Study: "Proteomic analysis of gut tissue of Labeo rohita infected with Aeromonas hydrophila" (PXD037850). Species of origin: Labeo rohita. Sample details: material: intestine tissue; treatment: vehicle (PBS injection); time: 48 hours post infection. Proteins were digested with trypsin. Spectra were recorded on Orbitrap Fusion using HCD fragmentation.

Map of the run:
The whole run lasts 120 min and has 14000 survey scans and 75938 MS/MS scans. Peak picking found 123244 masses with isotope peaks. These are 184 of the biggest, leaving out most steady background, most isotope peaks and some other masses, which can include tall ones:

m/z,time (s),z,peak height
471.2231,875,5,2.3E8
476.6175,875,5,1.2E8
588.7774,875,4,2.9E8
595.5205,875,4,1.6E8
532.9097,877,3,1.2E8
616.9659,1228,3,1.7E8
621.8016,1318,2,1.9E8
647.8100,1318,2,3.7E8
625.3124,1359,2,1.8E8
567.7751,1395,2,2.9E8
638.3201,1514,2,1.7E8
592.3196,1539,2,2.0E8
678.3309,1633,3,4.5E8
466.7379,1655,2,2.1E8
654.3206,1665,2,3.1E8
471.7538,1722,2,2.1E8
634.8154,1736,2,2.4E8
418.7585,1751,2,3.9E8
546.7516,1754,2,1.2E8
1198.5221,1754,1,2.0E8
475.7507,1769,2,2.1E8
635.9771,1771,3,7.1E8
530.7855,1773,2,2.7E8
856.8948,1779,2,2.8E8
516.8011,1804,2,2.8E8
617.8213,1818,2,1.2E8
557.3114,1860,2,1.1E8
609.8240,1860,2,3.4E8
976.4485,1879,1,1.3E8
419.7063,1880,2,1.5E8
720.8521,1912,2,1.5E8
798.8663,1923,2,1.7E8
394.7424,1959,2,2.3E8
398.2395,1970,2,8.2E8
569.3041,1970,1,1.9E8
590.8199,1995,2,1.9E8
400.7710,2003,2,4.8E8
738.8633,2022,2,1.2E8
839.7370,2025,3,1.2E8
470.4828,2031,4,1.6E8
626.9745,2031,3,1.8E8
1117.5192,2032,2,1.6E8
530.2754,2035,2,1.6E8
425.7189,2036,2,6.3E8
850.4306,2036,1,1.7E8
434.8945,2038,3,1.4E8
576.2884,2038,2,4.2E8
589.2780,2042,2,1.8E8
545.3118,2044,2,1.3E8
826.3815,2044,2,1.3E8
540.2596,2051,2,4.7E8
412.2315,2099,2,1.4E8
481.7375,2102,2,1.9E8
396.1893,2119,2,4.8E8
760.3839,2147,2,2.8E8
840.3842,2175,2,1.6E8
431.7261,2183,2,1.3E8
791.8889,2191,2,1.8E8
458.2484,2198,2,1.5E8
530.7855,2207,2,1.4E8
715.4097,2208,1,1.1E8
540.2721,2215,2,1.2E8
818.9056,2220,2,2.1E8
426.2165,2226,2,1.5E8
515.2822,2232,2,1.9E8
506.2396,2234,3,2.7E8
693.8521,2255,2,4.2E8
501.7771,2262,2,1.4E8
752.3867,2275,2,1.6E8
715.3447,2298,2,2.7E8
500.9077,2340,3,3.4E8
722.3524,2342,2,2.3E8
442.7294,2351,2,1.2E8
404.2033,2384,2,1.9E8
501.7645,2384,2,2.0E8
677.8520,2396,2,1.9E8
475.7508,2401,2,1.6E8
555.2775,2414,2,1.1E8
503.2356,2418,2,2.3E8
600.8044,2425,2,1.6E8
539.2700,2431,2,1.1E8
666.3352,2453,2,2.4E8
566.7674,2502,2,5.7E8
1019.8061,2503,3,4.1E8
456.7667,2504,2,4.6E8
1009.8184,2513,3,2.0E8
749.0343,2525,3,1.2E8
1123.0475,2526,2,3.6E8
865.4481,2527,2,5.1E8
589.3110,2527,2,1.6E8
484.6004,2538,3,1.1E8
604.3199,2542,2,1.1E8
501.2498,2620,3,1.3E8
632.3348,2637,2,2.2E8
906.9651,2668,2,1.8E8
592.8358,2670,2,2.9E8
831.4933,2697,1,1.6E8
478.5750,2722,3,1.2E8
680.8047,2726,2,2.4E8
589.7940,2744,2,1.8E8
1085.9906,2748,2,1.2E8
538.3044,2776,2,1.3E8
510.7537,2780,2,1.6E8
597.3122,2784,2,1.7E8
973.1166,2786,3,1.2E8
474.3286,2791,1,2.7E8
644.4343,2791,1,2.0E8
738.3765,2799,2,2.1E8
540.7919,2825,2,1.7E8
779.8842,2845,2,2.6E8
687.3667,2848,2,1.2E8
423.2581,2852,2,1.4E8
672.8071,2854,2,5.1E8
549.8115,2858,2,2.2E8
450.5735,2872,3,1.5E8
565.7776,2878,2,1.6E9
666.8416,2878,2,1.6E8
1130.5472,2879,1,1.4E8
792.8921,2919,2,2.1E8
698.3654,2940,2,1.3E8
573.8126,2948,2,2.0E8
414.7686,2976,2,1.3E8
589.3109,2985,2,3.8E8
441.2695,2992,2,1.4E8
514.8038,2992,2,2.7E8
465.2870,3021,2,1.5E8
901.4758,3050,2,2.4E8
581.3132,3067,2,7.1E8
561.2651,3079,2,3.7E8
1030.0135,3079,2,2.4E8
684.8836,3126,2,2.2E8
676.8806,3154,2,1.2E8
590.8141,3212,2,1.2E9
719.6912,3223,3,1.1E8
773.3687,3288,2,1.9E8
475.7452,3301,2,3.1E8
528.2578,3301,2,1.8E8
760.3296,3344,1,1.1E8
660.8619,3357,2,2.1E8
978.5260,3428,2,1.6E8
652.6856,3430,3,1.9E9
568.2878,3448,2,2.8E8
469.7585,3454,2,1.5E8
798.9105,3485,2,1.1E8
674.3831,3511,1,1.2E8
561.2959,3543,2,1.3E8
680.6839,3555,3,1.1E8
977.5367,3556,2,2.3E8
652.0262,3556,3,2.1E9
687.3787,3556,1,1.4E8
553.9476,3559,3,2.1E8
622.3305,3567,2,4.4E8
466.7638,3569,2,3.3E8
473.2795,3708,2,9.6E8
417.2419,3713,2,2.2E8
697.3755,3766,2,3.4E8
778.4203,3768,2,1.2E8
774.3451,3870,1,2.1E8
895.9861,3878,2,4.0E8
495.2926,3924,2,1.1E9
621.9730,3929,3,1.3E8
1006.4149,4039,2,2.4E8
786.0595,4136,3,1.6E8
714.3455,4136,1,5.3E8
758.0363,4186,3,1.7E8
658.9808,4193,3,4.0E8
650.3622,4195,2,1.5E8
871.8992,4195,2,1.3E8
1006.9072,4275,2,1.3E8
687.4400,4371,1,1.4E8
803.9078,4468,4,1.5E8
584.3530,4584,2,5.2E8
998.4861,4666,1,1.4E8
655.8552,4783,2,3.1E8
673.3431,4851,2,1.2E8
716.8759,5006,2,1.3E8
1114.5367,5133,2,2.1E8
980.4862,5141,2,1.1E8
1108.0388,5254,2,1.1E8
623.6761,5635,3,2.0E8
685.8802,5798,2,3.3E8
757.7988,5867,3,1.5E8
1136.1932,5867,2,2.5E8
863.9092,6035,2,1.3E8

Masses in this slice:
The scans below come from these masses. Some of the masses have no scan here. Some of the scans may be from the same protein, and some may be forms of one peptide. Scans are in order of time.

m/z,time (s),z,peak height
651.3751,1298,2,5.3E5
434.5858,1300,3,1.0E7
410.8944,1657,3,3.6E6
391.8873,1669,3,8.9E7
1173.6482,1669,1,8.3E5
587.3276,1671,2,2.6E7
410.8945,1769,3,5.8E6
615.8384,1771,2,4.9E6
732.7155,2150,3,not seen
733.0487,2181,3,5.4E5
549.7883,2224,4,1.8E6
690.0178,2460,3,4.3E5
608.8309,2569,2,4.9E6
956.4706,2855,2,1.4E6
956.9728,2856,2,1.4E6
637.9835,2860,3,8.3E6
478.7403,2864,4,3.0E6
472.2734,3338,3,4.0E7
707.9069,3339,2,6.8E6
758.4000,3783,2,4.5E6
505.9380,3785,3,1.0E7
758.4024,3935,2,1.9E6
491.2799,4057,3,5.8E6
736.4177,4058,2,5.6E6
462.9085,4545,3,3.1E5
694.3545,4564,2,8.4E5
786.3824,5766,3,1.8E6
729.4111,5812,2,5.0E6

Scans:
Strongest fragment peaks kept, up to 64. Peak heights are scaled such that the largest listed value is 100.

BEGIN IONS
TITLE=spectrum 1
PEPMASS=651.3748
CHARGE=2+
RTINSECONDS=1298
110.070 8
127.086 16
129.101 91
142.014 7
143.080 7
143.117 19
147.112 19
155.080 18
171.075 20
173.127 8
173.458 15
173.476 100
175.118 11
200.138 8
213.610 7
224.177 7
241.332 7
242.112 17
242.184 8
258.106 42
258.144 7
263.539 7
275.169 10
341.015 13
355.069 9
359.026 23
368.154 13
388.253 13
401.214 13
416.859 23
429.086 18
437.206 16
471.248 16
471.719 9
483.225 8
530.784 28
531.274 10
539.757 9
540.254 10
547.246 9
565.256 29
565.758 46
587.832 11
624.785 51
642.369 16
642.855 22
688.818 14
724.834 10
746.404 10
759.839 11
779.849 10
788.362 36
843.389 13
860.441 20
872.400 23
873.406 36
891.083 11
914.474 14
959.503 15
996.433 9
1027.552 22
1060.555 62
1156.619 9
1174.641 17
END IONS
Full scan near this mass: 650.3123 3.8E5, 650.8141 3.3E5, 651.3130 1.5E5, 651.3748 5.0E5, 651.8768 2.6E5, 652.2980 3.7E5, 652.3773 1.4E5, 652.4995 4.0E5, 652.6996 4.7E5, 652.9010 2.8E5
Call: KITVNKDDIQK
Confidence: 99%
Peak assignments: 129.101 -> y1-18; 147.112 -> y1; 224.177 -> b2-18; 242.184 -> b2; 258.144 -> y2-17; 275.169 -> y2; 388.253 -> y3; 471.248 -> y8-18^2; 530.784 -> y9^2; 642.369 -> precursor-18^2; 642.855 -> precursor-17^2; 746.404 -> y6; 860.441 -> y7; 959.503 -> y8; 1060.555 -> y9; 1156.619 -> y10-17

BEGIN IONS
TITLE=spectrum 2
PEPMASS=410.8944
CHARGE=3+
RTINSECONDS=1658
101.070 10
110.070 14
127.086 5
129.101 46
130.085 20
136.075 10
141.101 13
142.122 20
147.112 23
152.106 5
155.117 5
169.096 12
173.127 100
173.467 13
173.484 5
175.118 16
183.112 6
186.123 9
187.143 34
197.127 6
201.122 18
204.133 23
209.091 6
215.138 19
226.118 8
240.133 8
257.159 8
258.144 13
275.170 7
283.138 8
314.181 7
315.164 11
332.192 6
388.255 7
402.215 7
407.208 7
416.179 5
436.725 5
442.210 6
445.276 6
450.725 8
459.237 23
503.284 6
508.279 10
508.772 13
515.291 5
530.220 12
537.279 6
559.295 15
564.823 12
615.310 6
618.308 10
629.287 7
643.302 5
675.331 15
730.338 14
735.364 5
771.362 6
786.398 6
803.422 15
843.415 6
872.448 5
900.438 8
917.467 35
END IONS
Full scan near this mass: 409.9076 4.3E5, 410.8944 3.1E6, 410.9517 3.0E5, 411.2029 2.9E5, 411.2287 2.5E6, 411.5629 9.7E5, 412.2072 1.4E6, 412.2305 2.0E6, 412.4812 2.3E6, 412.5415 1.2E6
Call: ITVNKD[Carbamidomethyl]DIQK
Confidence: 40%
Also possible: ITVNK[Carbamidomethyl]DDIQK - 25%; ITVNKDD[Carbamidomethyl]IQK - 5%
The fragments leave the site open.
Peak assignments, assuming the first: 101.070 -> immonium Q; 129.101 -> y1-18; 130.085 -> y1-17; 147.112 -> y1; 187.143 -> a2; 197.127 -> b2-18; 215.138 -> b2; 257.159 -> y2-18; 258.144 -> y2-17; 275.170 -> y2; 315.164 -> internal TVN; 388.255 -> y3; 402.215 -> y6^2; 416.179 -> internal KD[Carbamidomethyl]D; 450.725 -> y7-17^2; 459.237 -> y7^2; 503.284 -> y4; 508.772 -> y8^2; 530.220 -> internal NKD[Carbamidomethyl]D; 559.295 -> y9^2; 675.331 -> y5; 786.398 -> y6-17; 803.422 -> y6; 843.415 -> b7; 900.438 -> y7-17; 917.467 -> y7

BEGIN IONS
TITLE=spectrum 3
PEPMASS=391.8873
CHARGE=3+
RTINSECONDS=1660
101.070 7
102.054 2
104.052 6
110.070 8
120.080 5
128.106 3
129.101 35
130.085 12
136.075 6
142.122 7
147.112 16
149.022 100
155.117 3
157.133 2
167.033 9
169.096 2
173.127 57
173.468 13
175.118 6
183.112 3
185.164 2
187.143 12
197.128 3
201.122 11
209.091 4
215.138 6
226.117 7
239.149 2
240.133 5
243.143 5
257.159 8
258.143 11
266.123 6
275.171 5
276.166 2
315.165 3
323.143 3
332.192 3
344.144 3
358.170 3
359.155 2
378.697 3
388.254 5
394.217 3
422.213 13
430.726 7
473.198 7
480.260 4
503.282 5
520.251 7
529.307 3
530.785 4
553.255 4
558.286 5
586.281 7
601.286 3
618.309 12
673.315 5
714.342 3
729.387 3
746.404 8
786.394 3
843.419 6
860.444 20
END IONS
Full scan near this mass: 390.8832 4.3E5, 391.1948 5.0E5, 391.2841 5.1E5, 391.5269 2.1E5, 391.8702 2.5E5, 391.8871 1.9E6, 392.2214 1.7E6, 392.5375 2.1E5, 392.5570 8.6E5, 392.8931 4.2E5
Compared with scan 1, this peptide measures about 128.09 Da lighter. Shared peaks include that scan's y1, y2, y3, y6, y7 and y9^2.
Call: ITVNKDDIQK
Confidence: 99%
Peak assignments: 101.070 -> immonium Q; 129.101 -> y1-18; 130.085 -> y1-17; 147.112 -> y1; 187.143 -> a2; 197.128 -> b2-18; 215.138 -> b2; 243.143 -> y4-18^2; 257.159 -> y2-18; 258.143 -> y2-17; 275.171 -> y2; 315.165 -> internal TVN; 344.144 -> internal DDI; 358.170 -> internal NKD; 359.155 -> internal KDD; 388.254 -> y3; 422.213 -> y7-17^2; 430.726 -> y7^2; 473.198 -> internal NKDD; 480.260 -> y8^2; 503.282 -> y4; 530.785 -> y9^2; 601.286 -> y5-17; 618.309 -> y5; 746.404 -> y6; 786.394 -> b7; 843.419 -> y7-17; 860.444 -> y7

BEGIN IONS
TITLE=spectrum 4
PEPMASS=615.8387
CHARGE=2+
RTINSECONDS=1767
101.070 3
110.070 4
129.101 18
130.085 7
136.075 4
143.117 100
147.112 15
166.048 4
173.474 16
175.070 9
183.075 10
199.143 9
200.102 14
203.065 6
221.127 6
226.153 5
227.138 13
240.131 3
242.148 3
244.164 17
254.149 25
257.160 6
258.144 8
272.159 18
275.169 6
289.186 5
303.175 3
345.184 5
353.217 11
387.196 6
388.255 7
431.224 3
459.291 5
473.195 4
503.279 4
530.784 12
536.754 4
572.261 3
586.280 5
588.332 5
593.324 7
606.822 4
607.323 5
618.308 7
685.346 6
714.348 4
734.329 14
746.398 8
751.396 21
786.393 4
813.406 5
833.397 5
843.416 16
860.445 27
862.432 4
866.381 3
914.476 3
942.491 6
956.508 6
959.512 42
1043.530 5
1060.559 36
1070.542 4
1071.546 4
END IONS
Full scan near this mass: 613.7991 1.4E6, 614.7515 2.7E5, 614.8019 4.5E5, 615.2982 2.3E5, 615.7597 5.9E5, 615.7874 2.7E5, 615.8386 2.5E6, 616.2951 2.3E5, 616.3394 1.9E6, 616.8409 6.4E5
Compared with scan 3, this peptide measures about 57.02 Da heavier. The peaks in common include scan 3's y1, y2, y3, y4, y5, y6, y7 and y9^2. Shifted by that mass: that scan's b2 to 272.159, b7 to 843.416.
Call: [Carbamidomethyl]-ITVNKDDIQK
Confidence: 75%
Peak assignments: 101.070 -> immonium Q; 129.101 -> y1-18; 130.085 -> y1-17; 143.117 -> a1; 147.112 -> y1; 242.148 -> internal IQ; 244.164 -> a2; 254.149 -> b2-18; 257.160 -> y2-18; 258.144 -> y2-17; 272.159 -> b2; 275.169 -> y2; 353.217 -> b3-18; 388.255 -> y3; 473.195 -> internal NKDD; 503.279 -> y4; 530.784 -> y9^2; 607.323 -> precursor-17^2; 618.308 -> y5; 746.398 -> y6; 843.416 -> b7; 860.445 -> y7; 942.491 -> y8-17; 956.508 -> b8; 959.512 -> y8; 1043.530 -> y9-17; 1060.559 -> y9

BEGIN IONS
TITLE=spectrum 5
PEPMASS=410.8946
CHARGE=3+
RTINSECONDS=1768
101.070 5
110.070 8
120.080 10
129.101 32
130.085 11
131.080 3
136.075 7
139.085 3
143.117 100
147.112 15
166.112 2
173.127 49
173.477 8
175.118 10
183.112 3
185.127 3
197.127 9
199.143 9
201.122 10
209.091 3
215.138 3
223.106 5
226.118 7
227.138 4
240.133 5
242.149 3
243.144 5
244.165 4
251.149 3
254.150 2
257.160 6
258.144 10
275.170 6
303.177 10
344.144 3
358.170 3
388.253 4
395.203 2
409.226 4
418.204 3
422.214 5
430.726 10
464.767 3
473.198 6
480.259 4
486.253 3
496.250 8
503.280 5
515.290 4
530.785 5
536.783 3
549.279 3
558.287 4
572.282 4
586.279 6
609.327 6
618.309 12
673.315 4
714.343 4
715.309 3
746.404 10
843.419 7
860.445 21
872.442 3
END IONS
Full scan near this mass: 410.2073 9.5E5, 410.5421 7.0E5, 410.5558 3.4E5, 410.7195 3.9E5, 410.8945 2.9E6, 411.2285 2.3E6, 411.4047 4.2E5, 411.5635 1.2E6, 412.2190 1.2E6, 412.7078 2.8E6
Relative to scan 3, this peptide measures about 57.02 Da heavier. The peaks in common include that scan's y3, y4, y5, y6, y7, y7^2, y8^2 and y9^2. Moved by the same mass: scan 3's b7 to 843.419.
Call: [Carbamidomethyl]-ITVNKDDIQK
Confidence: 90%
Peak assignments: 101.070 -> immonium Q; 129.101 -> y1-18; 130.085 -> y1-17; 143.117 -> a1; 147.112 -> y1; 173.127 -> internal TV-28; 183.112 -> internal TV-18; 201.122 -> internal TV; 242.149 -> internal IQ; 243.144 -> y4-18^2; 244.165 -> a2; 254.150 -> b2-18; 257.160 -> y2-18; 258.144 -> y2-17; 275.170 -> y2; 344.144 -> internal DDI; 358.170 -> internal NKD; 388.253 -> y3; 422.214 -> b7^2; 430.726 -> y7^2; 473.198 -> internal NKDD; 480.259 -> y8^2; 486.253 -> y4-17; 503.280 -> y4; 530.785 -> y9^2; 618.309 -> y5; 746.404 -> y6; 843.419 -> b7; 860.445 -> y7

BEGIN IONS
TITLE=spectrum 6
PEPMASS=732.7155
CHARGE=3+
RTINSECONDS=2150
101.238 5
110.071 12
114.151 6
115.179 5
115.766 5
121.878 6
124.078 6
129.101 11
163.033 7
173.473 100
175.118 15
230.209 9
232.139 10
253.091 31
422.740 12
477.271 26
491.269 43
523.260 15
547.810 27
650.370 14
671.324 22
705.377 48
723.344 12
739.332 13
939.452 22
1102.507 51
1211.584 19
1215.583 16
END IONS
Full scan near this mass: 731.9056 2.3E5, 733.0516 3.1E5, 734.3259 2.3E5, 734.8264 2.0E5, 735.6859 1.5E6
Call: KRHEVPPHIYSITDNAYR
Confidence: 90%
Peak assignments: 110.071 -> immonium H; 175.118 -> y1; 422.740 -> b7^2; 491.269 -> b8^2; 523.260 -> y4; 547.810 -> b9^2; 650.370 -> b5; 739.332 -> y6; 939.452 -> y8; 1102.507 -> y9; 1215.583 -> y10

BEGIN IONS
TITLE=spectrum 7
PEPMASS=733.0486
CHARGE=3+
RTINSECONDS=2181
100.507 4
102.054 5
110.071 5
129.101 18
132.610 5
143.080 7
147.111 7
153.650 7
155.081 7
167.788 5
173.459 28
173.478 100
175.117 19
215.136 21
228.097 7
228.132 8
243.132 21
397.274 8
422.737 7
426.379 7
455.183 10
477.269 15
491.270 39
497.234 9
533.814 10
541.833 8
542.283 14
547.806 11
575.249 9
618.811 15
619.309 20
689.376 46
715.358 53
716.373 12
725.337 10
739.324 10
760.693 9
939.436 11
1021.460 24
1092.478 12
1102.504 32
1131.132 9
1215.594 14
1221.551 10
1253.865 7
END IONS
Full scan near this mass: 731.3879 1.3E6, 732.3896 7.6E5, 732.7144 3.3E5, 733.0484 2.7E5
Call: KRHEVPPHIYSITDNAYR isolated at M+1
Confidence: 90%
Peak assignments: 102.054 -> immonium E; 110.071 -> immonium H; 175.117 -> y1; 422.737 -> b7^2; 491.270 -> b8^2; 547.806 -> b9^2; 725.337 -> y12^2; 739.324 -> y6; 939.436 -> y8; 1102.504 -> y9; 1215.594 -> y10

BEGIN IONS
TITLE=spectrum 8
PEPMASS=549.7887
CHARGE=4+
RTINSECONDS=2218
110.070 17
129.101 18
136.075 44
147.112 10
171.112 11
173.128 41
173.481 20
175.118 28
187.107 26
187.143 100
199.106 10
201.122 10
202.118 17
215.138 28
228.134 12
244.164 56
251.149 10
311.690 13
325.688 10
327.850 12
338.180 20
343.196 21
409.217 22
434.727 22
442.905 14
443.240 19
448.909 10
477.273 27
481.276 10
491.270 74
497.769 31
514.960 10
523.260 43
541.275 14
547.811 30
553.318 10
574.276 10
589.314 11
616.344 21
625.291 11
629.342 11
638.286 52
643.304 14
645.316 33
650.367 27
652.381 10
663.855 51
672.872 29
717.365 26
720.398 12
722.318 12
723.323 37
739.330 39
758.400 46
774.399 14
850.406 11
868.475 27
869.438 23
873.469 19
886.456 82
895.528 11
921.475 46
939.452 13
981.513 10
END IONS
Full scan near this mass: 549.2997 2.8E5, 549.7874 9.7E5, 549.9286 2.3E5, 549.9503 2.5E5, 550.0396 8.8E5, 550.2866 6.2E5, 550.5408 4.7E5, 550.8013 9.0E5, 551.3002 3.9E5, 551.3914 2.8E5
The same neutral mass as scan 6, at another charge. The peaks in common include that scan's b5, b8^2, b9^2, y1, y4, y6 and y8.
Call: KRHEVPPHIYSITDNAYR
Confidence: 99%
Peak assignments: 110.070 -> immonium H; 136.075 -> immonium Y; 175.118 -> y1; 325.688 -> b5^2; 327.850 -> b8^3; 338.180 -> y2; 409.217 -> y3; 448.909 -> b11^3; 491.270 -> b8^2; 523.260 -> y4; 547.811 -> b9^2; 629.342 -> b10^2; 638.286 -> y5; 650.367 -> b5; 663.855 -> b11-18^2; 720.398 -> b12-18^2; 739.330 -> y6; 939.452 -> y8

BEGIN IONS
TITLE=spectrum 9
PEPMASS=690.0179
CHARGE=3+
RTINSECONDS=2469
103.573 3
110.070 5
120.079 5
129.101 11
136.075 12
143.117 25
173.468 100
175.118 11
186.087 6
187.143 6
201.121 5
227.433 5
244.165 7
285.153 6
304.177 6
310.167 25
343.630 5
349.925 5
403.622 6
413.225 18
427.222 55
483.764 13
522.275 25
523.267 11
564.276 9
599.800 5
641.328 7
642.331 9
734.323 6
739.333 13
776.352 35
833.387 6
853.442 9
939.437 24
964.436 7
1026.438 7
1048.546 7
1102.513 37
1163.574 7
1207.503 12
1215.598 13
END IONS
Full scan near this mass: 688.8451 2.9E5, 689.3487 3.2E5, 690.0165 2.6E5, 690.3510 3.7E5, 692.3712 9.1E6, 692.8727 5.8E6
Compared with scan 6, the neutral mass is about 128.09 Da lighter. Shared peaks include scan 6's y1, y4, y6, y8, y9 and y10. Moved by the same mass, divided by the ion's charge: that scan's b5 to 522.275 (b4 here), b8^2 to 427.222 (b7^2 here), b9^2 to 483.764 (b8^2 here).
Call: RHEVPPHIYSITDNAYR
Confidence: 99%
Peak assignments: 110.070 -> immonium H; 136.075 -> immonium Y; 175.118 -> y1; 186.087 -> internal NA; 201.121 -> internal SI; 310.167 -> b5^2; 427.222 -> b7^2; 483.764 -> b8^2; 522.275 -> b4; 523.267 -> y4; 599.800 -> b10-18^2; 739.333 -> y6; 853.442 -> b7; 939.437 -> y8; 1102.513 -> y9; 1215.598 -> y10

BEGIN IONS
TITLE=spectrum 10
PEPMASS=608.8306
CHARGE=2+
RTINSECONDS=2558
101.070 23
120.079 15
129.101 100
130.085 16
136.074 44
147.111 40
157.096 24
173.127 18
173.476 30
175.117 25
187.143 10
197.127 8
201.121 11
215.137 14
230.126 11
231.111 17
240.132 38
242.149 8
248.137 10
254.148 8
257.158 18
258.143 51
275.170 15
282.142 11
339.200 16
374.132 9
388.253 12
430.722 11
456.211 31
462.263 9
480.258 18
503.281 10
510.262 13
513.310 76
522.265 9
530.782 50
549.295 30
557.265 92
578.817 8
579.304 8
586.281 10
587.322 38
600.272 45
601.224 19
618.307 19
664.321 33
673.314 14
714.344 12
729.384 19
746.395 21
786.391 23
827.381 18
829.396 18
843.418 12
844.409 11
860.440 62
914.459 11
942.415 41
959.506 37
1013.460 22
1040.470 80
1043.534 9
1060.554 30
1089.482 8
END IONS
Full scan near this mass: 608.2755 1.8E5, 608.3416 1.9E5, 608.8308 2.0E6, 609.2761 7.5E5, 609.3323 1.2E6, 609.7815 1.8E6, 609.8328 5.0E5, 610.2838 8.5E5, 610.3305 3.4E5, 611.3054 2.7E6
Against scan 5, this peptide measures about 14.02 Da lighter. Recurring here: that scan's y3, y4, y5, y6, y7, y7^2, y8^2 and y9^2. Moved by the same mass: scan 5's b7 to 829.396.
Call: [Carbamyl]-ITVNKDDIQK
Confidence: 90%
Peak assignments: 101.070 -> immonium Q; 129.101 -> a1; 130.085 -> y1-17; 147.111 -> y1; 157.096 -> b1; 173.127 -> internal TV-28; 201.121 -> internal TV; 240.132 -> b2-18; 242.149 -> internal IQ; 257.158 -> y2-18; 258.143 -> b2; 275.170 -> y2; 339.200 -> b3-18; 388.253 -> y3; 430.722 -> y7^2; 480.258 -> y8^2; 503.281 -> y4; 522.265 -> y9-17^2; 530.782 -> y9^2; 618.307 -> y5; 746.395 -> y6; 829.396 -> b7; 843.418 -> y7-17; 860.440 -> y7; 959.506 -> y8; 1043.534 -> y9-17; 1060.554 -> y9

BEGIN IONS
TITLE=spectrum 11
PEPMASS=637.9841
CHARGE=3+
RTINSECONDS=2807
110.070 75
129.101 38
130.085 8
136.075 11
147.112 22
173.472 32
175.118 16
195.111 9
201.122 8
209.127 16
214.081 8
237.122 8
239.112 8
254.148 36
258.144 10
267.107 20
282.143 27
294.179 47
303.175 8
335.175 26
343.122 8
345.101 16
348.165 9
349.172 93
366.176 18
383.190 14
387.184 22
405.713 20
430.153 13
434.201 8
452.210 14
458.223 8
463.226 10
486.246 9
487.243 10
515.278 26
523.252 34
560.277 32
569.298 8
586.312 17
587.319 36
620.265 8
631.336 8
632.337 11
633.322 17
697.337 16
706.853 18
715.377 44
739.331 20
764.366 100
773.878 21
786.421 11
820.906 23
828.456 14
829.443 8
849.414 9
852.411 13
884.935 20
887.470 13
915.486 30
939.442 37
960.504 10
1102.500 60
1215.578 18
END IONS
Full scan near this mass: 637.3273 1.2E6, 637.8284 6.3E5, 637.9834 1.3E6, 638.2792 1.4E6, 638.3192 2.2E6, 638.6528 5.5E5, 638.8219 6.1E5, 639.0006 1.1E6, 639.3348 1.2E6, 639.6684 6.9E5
Compared with scan 9, the neutral mass is about 156.10 Da lighter. The peaks in common include that scan's y1, y6, y8, y9 and y10. Moved by the same mass, divided by the ion's charge: that scan's b4 to 366.176 (b3 here), b7 to 697.337 (b6 here), b7^2 to 349.172 (b6^2 here), b8^2 to 405.713 (b7^2 here).
Call: HEVPPHIYSITDNAYR
Confidence: 99%
Peak assignments: 110.070 -> immonium H; 136.075 -> immonium Y; 175.118 -> y1; 239.112 -> a2; 267.107 -> b2; 294.179 -> internal VPP; 348.165 -> b3-18; 349.172 -> b6^2; 366.176 -> b3; 405.713 -> b7^2; 463.226 -> b4; 487.243 -> b8^2; 523.252 -> y4; 560.277 -> b5; 697.337 -> b6; 739.331 -> y6; 773.878 -> y13^2; 852.411 -> y7; 939.442 -> y8; 1102.500 -> y9; 1215.578 -> y10

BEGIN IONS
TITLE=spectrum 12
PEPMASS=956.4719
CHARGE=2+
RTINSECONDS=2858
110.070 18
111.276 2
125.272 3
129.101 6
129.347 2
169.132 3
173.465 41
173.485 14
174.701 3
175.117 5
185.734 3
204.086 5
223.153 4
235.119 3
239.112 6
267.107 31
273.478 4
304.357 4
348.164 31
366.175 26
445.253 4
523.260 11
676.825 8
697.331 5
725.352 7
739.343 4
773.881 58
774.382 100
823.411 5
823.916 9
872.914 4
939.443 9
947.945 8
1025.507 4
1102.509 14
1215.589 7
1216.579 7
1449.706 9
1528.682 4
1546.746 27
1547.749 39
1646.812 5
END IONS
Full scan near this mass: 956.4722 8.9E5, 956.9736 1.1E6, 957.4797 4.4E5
Same neutral mass as scan 11, at another charge. The peaks in common include that scan's b3, b6, y1, y4, y8, y9, y10 and y13^2.
Call: HEVPPHIYSITDNAYR
Confidence: 99%
Peak assignments: 110.070 -> immonium H; 175.117 -> y1; 235.119 -> internal PH; 239.112 -> a2; 267.107 -> b2; 348.164 -> b3-18; 366.175 -> b3; 445.253 -> internal PPHI; 523.260 -> y4; 676.825 -> y11^2; 697.331 -> b6; 725.352 -> y12^2; 773.881 -> y13^2; 774.382 -> y13^2+i; 823.411 -> y14^2; 823.916 -> y14^2+i; 939.443 -> y8; 947.945 -> precursor-17^2; 1102.509 -> y9; 1215.589 -> y10; 1449.706 -> y12; 1546.746 -> y13; 1547.749 -> y13+i

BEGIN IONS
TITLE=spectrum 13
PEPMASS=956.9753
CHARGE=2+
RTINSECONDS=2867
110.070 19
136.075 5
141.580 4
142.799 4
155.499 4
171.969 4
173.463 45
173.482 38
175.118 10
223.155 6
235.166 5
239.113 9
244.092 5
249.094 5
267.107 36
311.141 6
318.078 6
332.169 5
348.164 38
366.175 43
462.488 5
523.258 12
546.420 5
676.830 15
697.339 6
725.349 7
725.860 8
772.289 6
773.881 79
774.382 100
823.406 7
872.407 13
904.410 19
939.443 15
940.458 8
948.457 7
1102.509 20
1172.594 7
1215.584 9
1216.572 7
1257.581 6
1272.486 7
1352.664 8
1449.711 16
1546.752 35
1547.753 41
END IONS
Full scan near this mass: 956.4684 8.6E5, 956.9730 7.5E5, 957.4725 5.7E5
Call: HEVPPHIYSITDNAYR isolated at M+1
Confidence: 99%
Peak assignments: 110.070 -> immonium H; 136.075 -> immonium Y; 175.118 -> y1; 239.113 -> a2; 249.094 -> b2-18; 267.107 -> b2; 332.169 -> internal PPH; 348.164 -> b3-18; 366.175 -> b3; 523.258 -> y4; 676.830 -> y11^2; 697.339 -> b6; 725.349 -> y12^2; 773.881 -> y13^2; 774.382 -> y13^2+i; 823.406 -> y14^2; 939.443 -> y8; 1102.509 -> y9; 1215.584 -> y10; 1352.664 -> y11; 1449.711 -> y12; 1546.752 -> y13; 1547.753 -> y13+i

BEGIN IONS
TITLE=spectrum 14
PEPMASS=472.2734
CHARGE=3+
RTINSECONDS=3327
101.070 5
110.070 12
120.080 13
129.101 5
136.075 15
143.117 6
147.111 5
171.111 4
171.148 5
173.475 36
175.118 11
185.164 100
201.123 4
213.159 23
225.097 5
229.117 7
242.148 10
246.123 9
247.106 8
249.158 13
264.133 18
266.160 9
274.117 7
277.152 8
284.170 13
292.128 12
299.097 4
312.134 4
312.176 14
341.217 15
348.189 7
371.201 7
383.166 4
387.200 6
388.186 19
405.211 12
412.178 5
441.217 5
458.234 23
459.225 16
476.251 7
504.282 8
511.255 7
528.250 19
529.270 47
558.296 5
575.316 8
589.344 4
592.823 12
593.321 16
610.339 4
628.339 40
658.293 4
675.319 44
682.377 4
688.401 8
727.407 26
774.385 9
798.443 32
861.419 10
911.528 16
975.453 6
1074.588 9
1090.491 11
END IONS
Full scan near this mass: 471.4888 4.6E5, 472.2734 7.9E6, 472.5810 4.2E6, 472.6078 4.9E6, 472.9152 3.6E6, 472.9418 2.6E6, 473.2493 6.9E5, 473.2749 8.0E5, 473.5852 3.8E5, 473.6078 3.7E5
Call: VIQYLAVVASSHK
Confidence: 99%
Peak assignments: 101.070 -> immonium Q; 110.070 -> immonium H; 129.101 -> y1-18; 136.075 -> immonium Y; 143.117 -> internal AV-28; 147.111 -> y1; 171.111 -> internal AV; 185.164 -> a2; 213.159 -> b2; 225.097 -> internal SH; 242.148 -> internal IQ; 249.158 -> internal YL-28; 264.133 -> internal QY-28; 266.160 -> y2-18; 277.152 -> internal YL; 284.170 -> y2; 292.128 -> internal QY; 341.217 -> b3; 348.189 -> internal YLA; 371.201 -> y3; 383.166 -> internal ASSH; 405.211 -> internal IQY; 458.234 -> y4; 476.251 -> internal QYLA; 504.282 -> b4; 511.255 -> y5-18; 529.270 -> y5; 592.823 -> y11-18^2; 593.321 -> y11-18^2+i; 628.339 -> y6; 688.401 -> b6; 727.407 -> y7; 798.443 -> y8; 911.528 -> y9; 1074.588 -> y10
Another precursor seems to contribute: IVLDNSVFSEHR, 3+, precursor 472.58. Ions: 175.118 -> y1; 312.176 -> y2; 441.217 -> y3; 528.250 -> y4; 675.319 -> y5; 774.385 -> y6; 861.419 -> y7; 975.453 -> y8; 1090.491 -> y9

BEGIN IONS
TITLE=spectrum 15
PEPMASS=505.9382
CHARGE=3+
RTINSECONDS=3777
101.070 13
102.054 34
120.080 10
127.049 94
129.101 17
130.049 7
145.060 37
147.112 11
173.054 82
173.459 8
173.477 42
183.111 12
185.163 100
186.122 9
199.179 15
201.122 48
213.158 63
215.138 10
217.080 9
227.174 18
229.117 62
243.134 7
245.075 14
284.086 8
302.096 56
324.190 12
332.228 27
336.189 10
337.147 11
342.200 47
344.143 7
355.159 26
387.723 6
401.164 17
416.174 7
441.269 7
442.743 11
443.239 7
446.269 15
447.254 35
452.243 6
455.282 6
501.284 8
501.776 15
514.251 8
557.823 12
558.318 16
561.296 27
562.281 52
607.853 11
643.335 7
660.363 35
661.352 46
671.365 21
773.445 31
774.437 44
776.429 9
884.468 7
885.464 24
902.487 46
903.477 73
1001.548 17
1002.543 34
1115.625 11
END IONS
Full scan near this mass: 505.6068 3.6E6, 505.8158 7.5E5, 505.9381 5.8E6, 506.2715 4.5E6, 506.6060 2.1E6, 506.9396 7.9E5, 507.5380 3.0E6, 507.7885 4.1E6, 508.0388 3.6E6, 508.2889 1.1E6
Call: GDEVLVELVDN[Deamidated]GKK
Confidence: 90%
Peak assignments: 102.054 -> immonium E; 129.101 -> y1-18; 145.060 -> a2; 147.112 -> y1; 173.054 -> b2; 284.086 -> b3-18; 302.096 -> b3; 324.190 -> internal EVL-18; 332.228 -> y3; 342.200 -> internal EVL; 344.143 -> internal DEV; 387.723 -> y7^2; 401.164 -> b4; 416.174 -> internal DN[Deamidated]GK; 441.269 -> internal EVLV; 443.239 -> y8-18^2; 447.254 -> y4; 452.243 -> y8^2; 455.282 -> internal LVEL; 501.776 -> y9^2; 514.251 -> b5; 558.318 -> y10^2; 562.281 -> y5; 607.853 -> y11^2; 643.335 -> y6-18; 661.352 -> y6; 774.437 -> y7; 885.464 -> y8-18; 903.477 -> y8; 1002.543 -> y9; 1115.625 -> y10

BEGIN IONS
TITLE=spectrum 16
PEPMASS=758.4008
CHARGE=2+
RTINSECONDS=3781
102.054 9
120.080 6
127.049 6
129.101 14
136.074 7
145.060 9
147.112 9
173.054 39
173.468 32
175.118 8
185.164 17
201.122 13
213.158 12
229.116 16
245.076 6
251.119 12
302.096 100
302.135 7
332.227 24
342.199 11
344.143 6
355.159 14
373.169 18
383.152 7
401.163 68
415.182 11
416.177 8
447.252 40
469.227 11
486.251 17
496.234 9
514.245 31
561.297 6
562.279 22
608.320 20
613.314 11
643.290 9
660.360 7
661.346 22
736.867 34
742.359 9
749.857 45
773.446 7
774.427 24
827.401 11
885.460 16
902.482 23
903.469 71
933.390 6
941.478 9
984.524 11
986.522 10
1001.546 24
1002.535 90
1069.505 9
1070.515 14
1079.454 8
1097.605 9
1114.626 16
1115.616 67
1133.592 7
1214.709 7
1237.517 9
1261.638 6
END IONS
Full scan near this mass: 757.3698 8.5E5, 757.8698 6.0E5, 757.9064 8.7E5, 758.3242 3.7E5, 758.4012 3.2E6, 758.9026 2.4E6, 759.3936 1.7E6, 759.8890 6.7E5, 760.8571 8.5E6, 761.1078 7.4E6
Same neutral mass as scan 15, in a different charge state and at about the same time. The peaks in common include scan 15's y3, y4, y5, y6, y7, y8, y9 and y10.
Call: GDEVLVELVDN[Deamidated]GKK
Confidence: 99%
Peak assignments: 102.054 -> immonium E; 129.101 -> y1-18; 145.060 -> a2; 147.112 -> y1; 173.054 -> b2; 185.164 -> internal VL-28; 201.122 -> internal EV-28; 213.158 -> internal VL; 229.116 -> internal EV; 245.076 -> internal DE; 302.096 -> b3; 332.227 -> y3; 342.199 -> internal EVL; 344.143 -> internal DEV; 373.169 -> a4; 383.152 -> b4-18; 401.163 -> b4; 416.177 -> internal DN[Deamidated]GK; 447.252 -> y4; 486.251 -> a5; 496.234 -> b5-18; 514.245 -> b5; 562.279 -> y5; 613.314 -> b6; 661.346 -> y6; 742.359 -> b7; 774.427 -> y7; 885.460 -> y8-18; 903.469 -> y8; 984.524 -> y9-18; 1002.535 -> y9; 1097.605 -> y10-18; 1115.616 -> y10

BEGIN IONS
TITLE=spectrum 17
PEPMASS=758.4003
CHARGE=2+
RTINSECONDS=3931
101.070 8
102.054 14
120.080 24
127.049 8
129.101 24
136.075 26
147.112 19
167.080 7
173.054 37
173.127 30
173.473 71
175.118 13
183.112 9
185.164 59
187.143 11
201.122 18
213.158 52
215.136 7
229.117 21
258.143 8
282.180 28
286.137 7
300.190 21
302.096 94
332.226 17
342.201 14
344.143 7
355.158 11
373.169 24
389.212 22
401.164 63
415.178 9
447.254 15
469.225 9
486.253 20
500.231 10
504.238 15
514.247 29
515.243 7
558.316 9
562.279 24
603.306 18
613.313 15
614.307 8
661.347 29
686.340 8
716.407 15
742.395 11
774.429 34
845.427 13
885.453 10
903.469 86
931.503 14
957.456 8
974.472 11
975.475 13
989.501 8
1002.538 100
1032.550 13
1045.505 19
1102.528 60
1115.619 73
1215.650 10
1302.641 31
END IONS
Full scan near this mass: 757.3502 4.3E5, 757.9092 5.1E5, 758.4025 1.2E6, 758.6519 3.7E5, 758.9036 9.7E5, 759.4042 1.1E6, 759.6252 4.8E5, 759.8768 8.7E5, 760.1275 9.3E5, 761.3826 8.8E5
Same precursor as scan 16, but 3 min later. Recurring here: that scan's y3, y4, y5, y6, y7, y8, y9 and y10.
Call: GDEVLVELVDN[Deamidated]GKK
Confidence: 99%
Peak assignments: 102.054 -> immonium E; 129.101 -> y1-18; 147.112 -> y1; 173.054 -> b2; 185.164 -> internal VL-28; 201.122 -> internal EV-28; 213.158 -> internal VL; 229.117 -> internal EV; 302.096 -> b3; 332.226 -> y3; 342.201 -> internal EVL; 344.143 -> internal DEV; 373.169 -> a4; 401.164 -> b4; 447.254 -> y4; 486.253 -> a5; 514.247 -> b5; 558.316 -> y10^2; 562.279 -> y5; 613.313 -> b6; 661.347 -> y6; 774.429 -> y7; 885.453 -> y8-18; 903.469 -> y8; 1002.538 -> y9; 1115.619 -> y10

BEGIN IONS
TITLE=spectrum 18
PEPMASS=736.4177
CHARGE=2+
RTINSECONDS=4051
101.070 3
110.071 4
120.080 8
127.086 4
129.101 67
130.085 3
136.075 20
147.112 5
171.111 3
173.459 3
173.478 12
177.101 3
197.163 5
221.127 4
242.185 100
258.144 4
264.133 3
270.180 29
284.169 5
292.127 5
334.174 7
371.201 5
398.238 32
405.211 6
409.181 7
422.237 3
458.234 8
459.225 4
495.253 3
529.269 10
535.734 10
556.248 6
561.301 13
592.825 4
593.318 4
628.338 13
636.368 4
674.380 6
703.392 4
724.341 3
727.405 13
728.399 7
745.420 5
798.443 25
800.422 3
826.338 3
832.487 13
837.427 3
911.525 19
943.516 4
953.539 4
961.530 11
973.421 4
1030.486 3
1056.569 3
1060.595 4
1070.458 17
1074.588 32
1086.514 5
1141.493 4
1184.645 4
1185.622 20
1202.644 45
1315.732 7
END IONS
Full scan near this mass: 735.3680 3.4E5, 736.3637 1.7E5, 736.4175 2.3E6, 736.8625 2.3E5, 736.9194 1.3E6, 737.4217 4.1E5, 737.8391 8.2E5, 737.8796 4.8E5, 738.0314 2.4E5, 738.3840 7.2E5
Against scan 14, this peptide measures about 57.02 Da heavier. Shared peaks include scan 14's y3, y4, y5, y6, y7, y8, y9 and y10. Moved by the same mass: scan 14's b2 to 270.180, b3 to 398.238, b4 to 561.301, b6 to 745.420.
Call: [Carbamidomethyl]-VIQYLAVVASSHK
Confidence: 85%
Peak assignments: 101.070 -> immonium Q; 110.071 -> immonium H; 129.101 -> a1; 130.085 -> y1-17; 136.075 -> immonium Y; 147.112 -> y1; 171.111 -> internal AV; 242.185 -> a2; 258.144 -> internal VAS; 264.133 -> internal QY-28; 270.180 -> b2; 284.169 -> y2; 292.127 -> internal QY; 371.201 -> y3; 398.238 -> b3; 405.211 -> internal IQY; 458.234 -> y4; 529.269 -> y5; 561.301 -> b4; 592.825 -> y11-18^2; 593.318 -> y11-17^2; 628.338 -> y6; 674.380 -> b5; 727.405 -> y7; 728.399 -> b6-17; 745.420 -> b6; 798.443 -> y8; 911.525 -> y9; 1056.569 -> y10-18; 1074.588 -> y10; 1184.645 -> y11-18; 1185.622 -> y11-17; 1202.644 -> y11; 1315.732 -> y12

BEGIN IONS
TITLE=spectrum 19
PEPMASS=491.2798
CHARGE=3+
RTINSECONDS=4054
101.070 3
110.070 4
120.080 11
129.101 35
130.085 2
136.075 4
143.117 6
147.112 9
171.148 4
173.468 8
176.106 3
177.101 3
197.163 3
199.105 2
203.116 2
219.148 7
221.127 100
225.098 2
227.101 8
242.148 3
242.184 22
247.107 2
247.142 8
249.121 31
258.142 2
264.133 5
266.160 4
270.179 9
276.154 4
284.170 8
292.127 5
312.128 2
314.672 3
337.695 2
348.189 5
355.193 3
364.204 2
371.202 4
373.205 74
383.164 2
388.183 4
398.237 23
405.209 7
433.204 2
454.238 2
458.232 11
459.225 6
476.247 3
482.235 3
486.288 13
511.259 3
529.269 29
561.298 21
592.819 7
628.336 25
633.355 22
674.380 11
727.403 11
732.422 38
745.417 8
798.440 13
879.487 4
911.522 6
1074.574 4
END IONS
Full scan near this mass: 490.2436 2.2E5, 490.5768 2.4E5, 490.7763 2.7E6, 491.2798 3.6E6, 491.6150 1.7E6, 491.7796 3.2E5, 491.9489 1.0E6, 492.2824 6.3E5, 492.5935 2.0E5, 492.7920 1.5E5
Same neutral mass as scan 18, in a different charge state and at about the same time. Recurring here: scan 18's y2, y3, y4, y5, y6, y7, y8 and y9.
Call: [Carbamidomethyl]-VIQYLAVVASSHK
Confidence: 75%
Peak assignments: 101.070 -> immonium Q; 110.070 -> immonium H; 129.101 -> a1; 130.085 -> y1-17; 136.075 -> immonium Y; 147.112 -> y1; 177.101 -> y3-18^2; 242.184 -> a2; 258.142 -> internal VAS; 266.160 -> y2-18; 270.179 -> b2; 284.170 -> y2; 312.128 -> internal SSH; 314.672 -> y6^2; 348.189 -> internal YLA; 364.204 -> y7^2; 371.202 -> y3; 383.164 -> internal ASSH; 398.237 -> b3; 405.209 -> internal IQY; 458.232 -> y4; 476.247 -> internal QYLA; 511.259 -> y5-18; 529.269 -> y5; 561.298 -> b4; 592.819 -> y11-18^2; 628.336 -> y6; 674.380 -> b5; 727.403 -> y7; 745.417 -> b6; 798.440 -> y8; 911.522 -> y9

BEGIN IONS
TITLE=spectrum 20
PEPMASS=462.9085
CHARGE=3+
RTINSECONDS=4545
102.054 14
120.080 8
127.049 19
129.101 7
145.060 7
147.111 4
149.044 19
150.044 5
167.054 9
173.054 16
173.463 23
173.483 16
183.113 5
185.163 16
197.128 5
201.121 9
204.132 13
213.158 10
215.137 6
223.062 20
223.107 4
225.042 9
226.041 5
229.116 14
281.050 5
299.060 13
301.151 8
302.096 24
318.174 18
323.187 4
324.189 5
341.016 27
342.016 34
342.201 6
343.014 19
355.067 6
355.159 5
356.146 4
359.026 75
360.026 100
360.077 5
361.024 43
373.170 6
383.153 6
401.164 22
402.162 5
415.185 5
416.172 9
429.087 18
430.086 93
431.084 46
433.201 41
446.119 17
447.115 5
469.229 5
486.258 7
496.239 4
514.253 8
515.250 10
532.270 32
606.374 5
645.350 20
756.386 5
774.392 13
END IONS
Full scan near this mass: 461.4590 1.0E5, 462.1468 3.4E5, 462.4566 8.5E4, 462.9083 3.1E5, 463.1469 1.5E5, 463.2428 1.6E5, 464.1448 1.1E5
Compared with scan 17, the neutral mass is about 129.08 Da lighter. Shared peaks include scan 17's b2, b3, b4, b5 and y1. Shifted by that mass: scan 17's y4 to 318.174 (y3 here), y5 to 433.201 (y4 here), y6 to 532.270 (y5 here), y7 to 645.350 (y6 here), y8 to 774.392 (y7 here).
Call: GDEVLVELVDNGK
Confidence: 99%
Peak assignments: 102.054 -> immonium E; 129.101 -> y1-18; 145.060 -> a2; 147.111 -> y1; 173.054 -> b2; 204.132 -> y2; 301.151 -> y3-17; 302.096 -> b3; 318.174 -> y3; 324.189 -> internal EVL-18; 342.201 -> internal EVL; 373.170 -> a4; 383.153 -> b4-18; 401.164 -> b4; 415.185 -> y4-18; 416.172 -> y4-17; 433.201 -> y4; 496.239 -> b5-18; 514.253 -> b5; 532.270 -> y5; 645.350 -> y6; 756.386 -> y7-18; 774.392 -> y7

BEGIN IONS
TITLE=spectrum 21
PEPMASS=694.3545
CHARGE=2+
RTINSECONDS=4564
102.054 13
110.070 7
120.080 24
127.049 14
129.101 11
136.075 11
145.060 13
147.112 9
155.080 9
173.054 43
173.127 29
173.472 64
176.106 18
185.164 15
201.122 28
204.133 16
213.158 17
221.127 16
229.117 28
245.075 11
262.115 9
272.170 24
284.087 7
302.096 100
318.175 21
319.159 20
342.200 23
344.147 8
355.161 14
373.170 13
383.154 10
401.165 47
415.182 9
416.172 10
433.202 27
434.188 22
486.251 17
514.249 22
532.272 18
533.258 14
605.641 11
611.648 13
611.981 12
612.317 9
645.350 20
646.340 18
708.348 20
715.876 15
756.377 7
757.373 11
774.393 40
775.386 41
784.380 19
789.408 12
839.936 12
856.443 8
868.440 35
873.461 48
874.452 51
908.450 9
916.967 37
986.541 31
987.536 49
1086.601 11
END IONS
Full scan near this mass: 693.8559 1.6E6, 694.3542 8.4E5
Compared with scan 20, this peptide measures about 0.99 Da heavier. The peaks in common include scan 20's b2, b3, b4, b5, y1 and y2. Moved by the same mass: scan 20's y3 to 319.159, y4 to 434.188, y5 to 533.258, y6 to 646.340, y7 to 775.386.
Call: GDEVLVELVDN[Deamidated]GK
Confidence: 90%
Peak assignments: 102.054 -> immonium E; 129.101 -> y1-18; 145.060 -> a2; 147.112 -> y1; 173.054 -> b2; 204.133 -> y2; 284.087 -> b3-18; 302.096 -> b3; 319.159 -> y3; 342.200 -> internal EVL; 344.147 -> internal DEV; 373.170 -> a4; 383.154 -> b4-18; 401.165 -> b4; 416.172 -> y4-18; 434.188 -> y4; 486.251 -> a5; 514.249 -> b5; 533.258 -> y5; 646.340 -> y6; 757.373 -> y7-18; 775.386 -> y7; 856.443 -> y8-18; 874.452 -> y8; 987.536 -> y9; 1086.601 -> y10

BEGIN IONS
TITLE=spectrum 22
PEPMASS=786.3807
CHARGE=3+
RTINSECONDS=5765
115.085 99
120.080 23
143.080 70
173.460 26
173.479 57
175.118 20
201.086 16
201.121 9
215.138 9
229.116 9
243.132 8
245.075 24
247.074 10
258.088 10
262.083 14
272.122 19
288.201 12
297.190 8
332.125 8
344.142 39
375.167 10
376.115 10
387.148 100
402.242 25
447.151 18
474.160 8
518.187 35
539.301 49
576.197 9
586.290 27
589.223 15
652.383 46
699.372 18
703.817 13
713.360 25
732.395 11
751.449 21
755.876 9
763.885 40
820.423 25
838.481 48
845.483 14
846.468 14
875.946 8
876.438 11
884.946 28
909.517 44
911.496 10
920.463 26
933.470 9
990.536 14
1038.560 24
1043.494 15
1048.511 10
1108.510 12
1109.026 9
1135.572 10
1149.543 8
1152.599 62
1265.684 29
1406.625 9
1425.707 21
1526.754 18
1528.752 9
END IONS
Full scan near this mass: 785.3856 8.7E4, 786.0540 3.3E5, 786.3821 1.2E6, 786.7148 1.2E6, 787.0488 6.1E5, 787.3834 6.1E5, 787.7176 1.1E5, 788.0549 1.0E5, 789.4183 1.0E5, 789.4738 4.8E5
Call: [Carbamyl]-VEDMAELTC[Carbamidomethyl]LNEASVLHNLR
Confidence: 90%
Peak assignments: 115.085 -> a1; 143.080 -> b1; 175.118 -> y1; 201.086 -> internal AE; 215.138 -> internal LT; 243.132 -> internal EL; 245.075 -> internal ED; 247.074 -> internal DM; 262.083 -> internal TC[Carbamidomethyl]; 272.122 -> b2; 288.201 -> y2; 332.125 -> internal MAE; 375.167 -> internal LTC[Carbamidomethyl]; 376.115 -> internal EDM; 387.148 -> b3; 402.242 -> y3; 447.151 -> internal EDMA; 518.187 -> b4; 539.301 -> y4; 589.223 -> b5; 652.383 -> y5; 713.360 -> y12^2; 751.449 -> y6; 763.885 -> y13^2; 820.423 -> y14^2; 838.481 -> y7; 875.946 -> y15-18^2; 876.438 -> y15-17^2; 884.946 -> y15^2; 909.517 -> y8; 920.463 -> y16^2; 1038.560 -> y9; 1043.494 -> y18^2; 1135.572 -> y10-17; 1152.599 -> y10; 1265.684 -> y11; 1425.707 -> y12; 1526.754 -> y13

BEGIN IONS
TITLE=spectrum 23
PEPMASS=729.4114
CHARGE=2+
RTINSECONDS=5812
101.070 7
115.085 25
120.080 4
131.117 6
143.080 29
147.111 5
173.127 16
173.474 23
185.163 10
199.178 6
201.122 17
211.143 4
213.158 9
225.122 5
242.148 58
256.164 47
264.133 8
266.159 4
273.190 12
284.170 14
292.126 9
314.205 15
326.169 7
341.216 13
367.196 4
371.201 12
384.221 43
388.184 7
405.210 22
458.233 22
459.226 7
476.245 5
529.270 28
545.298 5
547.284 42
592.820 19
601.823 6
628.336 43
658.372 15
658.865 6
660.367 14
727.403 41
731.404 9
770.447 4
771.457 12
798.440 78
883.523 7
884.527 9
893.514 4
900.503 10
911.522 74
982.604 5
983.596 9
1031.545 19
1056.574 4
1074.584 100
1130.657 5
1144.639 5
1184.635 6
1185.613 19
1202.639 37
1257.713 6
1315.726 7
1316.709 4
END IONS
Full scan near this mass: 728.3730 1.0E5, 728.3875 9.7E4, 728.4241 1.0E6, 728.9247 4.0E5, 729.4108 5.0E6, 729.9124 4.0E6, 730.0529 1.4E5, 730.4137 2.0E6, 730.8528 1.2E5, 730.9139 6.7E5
Against scan 18, the neutral mass is about 14.01 Da lighter. Shared peaks include scan 18's y5, y6, y7, y8, y9, y10, y11 and y12. Moved by the same mass: scan 18's b2 to 256.164, b3 to 384.221, b4 to 547.284, b5 to 660.367, b6 to 731.404.
Call: [Carbamyl]-VIQYLAVVASSHK
Confidence: 90%
Peak assignments: 101.070 -> immonium Q; 115.085 -> a1; 143.080 -> b1; 147.111 -> y1; 242.148 -> internal IQ; 256.164 -> b2; 264.133 -> internal QY-28; 266.159 -> y2-18; 284.170 -> y2; 292.126 -> internal QY; 341.216 -> internal AVVA; 367.196 -> b3-17; 371.201 -> y3; 384.221 -> b3; 405.210 -> internal IQY; 458.233 -> y4; 476.245 -> internal QYLA; 529.270 -> y5; 547.284 -> b4; 592.820 -> y11-18^2; 601.823 -> y11^2; 628.336 -> y6; 658.372 -> y12^2; 660.367 -> b5; 727.403 -> y7; 731.404 -> b6; 798.440 -> y8; 893.514 -> y9-18; 911.522 -> y9; 1056.574 -> y10-18; 1074.584 -> y10; 1184.635 -> y11-18; 1185.613 -> y11-17; 1202.639 -> y11; 1315.726 -> y12

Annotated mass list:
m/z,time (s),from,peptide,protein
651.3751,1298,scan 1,KITVNKDDIQK,Myosin-11-like isoform X1 (A0A498NNZ3)
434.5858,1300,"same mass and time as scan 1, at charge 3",KITVNKDDIQK,Myosin-11-like isoform X1 (A0A498NNZ3)
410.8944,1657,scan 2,ITVNKD[Carbamidomethyl]DIQK (only a guess),"Myosin-11-like isoform X1 (A0A498NNZ3), if the peptide is right"
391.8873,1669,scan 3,ITVNKDDIQK,Myosin-11-like isoform X1 (A0A498NNZ3)
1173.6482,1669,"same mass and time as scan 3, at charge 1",ITVNKDDIQK,Myosin-11-like isoform X1 (A0A498NNZ3)
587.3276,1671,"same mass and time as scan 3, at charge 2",ITVNKDDIQK,Myosin-11-like isoform X1 (A0A498NNZ3)
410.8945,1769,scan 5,[Carbamidomethyl]-ITVNKDDIQK,Myosin-11-like isoform X1 (A0A498NNZ3)
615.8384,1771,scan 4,[Carbamidomethyl]-ITVNKDDIQK (uncertain),"Myosin-11-like isoform X1 (A0A498NNZ3), if the peptide is right"
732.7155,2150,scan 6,KRHEVPPHIYSITDNAYR,Myosin-11-like isoform X1 (A0A498NNZ3)
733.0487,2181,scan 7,KRHEVPPHIYSITDNAYR isolated at M+1,Myosin-11-like isoform X1 (A0A498NNZ3)
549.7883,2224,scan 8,KRHEVPPHIYSITDNAYR,Myosin-11-like isoform X1 (A0A498NNZ3)
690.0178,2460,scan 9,RHEVPPHIYSITDNAYR,Myosin-11-like isoform X1 (A0A498NNZ3)
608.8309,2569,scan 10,[Carbamyl]-ITVNKDDIQK,Myosin-11-like isoform X1 (A0A498NNZ3)
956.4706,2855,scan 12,HEVPPHIYSITDNAYR,Myosin-11-like isoform X1 (A0A498NNZ3)
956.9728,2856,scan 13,HEVPPHIYSITDNAYR isolated at M+1,Myosin-11-like isoform X1 (A0A498NNZ3)
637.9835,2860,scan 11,HEVPPHIYSITDNAYR,Myosin-11-like isoform X1 (A0A498NNZ3)
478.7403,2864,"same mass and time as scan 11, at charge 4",HEVPPHIYSITDNAYR,Myosin-11-like isoform X1 (A0A498NNZ3)
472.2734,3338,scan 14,VIQYLAVVASSHK,Myosin-11-like isoform X1 (A0A498NNZ3)
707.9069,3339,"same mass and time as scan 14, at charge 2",VIQYLAVVASSHK,Myosin-11-like isoform X1 (A0A498NNZ3)
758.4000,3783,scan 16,GDEVLVELVDN[Deamidated]GKK,Myosin-11-like isoform X1 (A0A498NNZ3)
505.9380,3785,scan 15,GDEVLVELVDN[Deamidated]GKK,Myosin-11-like isoform X1 (A0A498NNZ3)
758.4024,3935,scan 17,GDEVLVELVDN[Deamidated]GKK,Myosin-11-like isoform X1 (A0A498NNZ3)
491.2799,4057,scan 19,[Carbamidomethyl]-VIQYLAVVASSHK (uncertain),"Myosin-11-like isoform X1 (A0A498NNZ3), if the peptide is right"
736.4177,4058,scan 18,[Carbamidomethyl]-VIQYLAVVASSHK,Myosin-11-like isoform X1 (A0A498NNZ3)
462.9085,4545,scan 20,GDEVLVELVDNGK,Myosin-11-like isoform X1 (A0A498NNZ3)
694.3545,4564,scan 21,GDEVLVELVDN[Deamidated]GK,Myosin-11-like isoform X1 (A0A498NNZ3)
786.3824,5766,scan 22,[Carbamyl]-VEDMAELTC[Carbamidomethyl]LNEASVLHNLR,Myosin-11-like isoform X1 (A0A498NNZ3)
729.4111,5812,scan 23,[Carbamyl]-VIQYLAVVASSHK,Myosin-11-like isoform X1 (A0A498NNZ3)

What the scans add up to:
- Scans 1, 3, 5, 6, 7, 8, 9, 10, 11, 12, 13, 14, 15, 16, 17, 18, 20, 21, 22 and 23: 9 peptides of Myosin-11-like isoform X1 (ROHU_015601, A0A498NNZ3). These scans cover residues 54-77, 86-105, 145-162 and 190-202 of its 1816 residues. Scans 2, 4 and 19 may belong here too.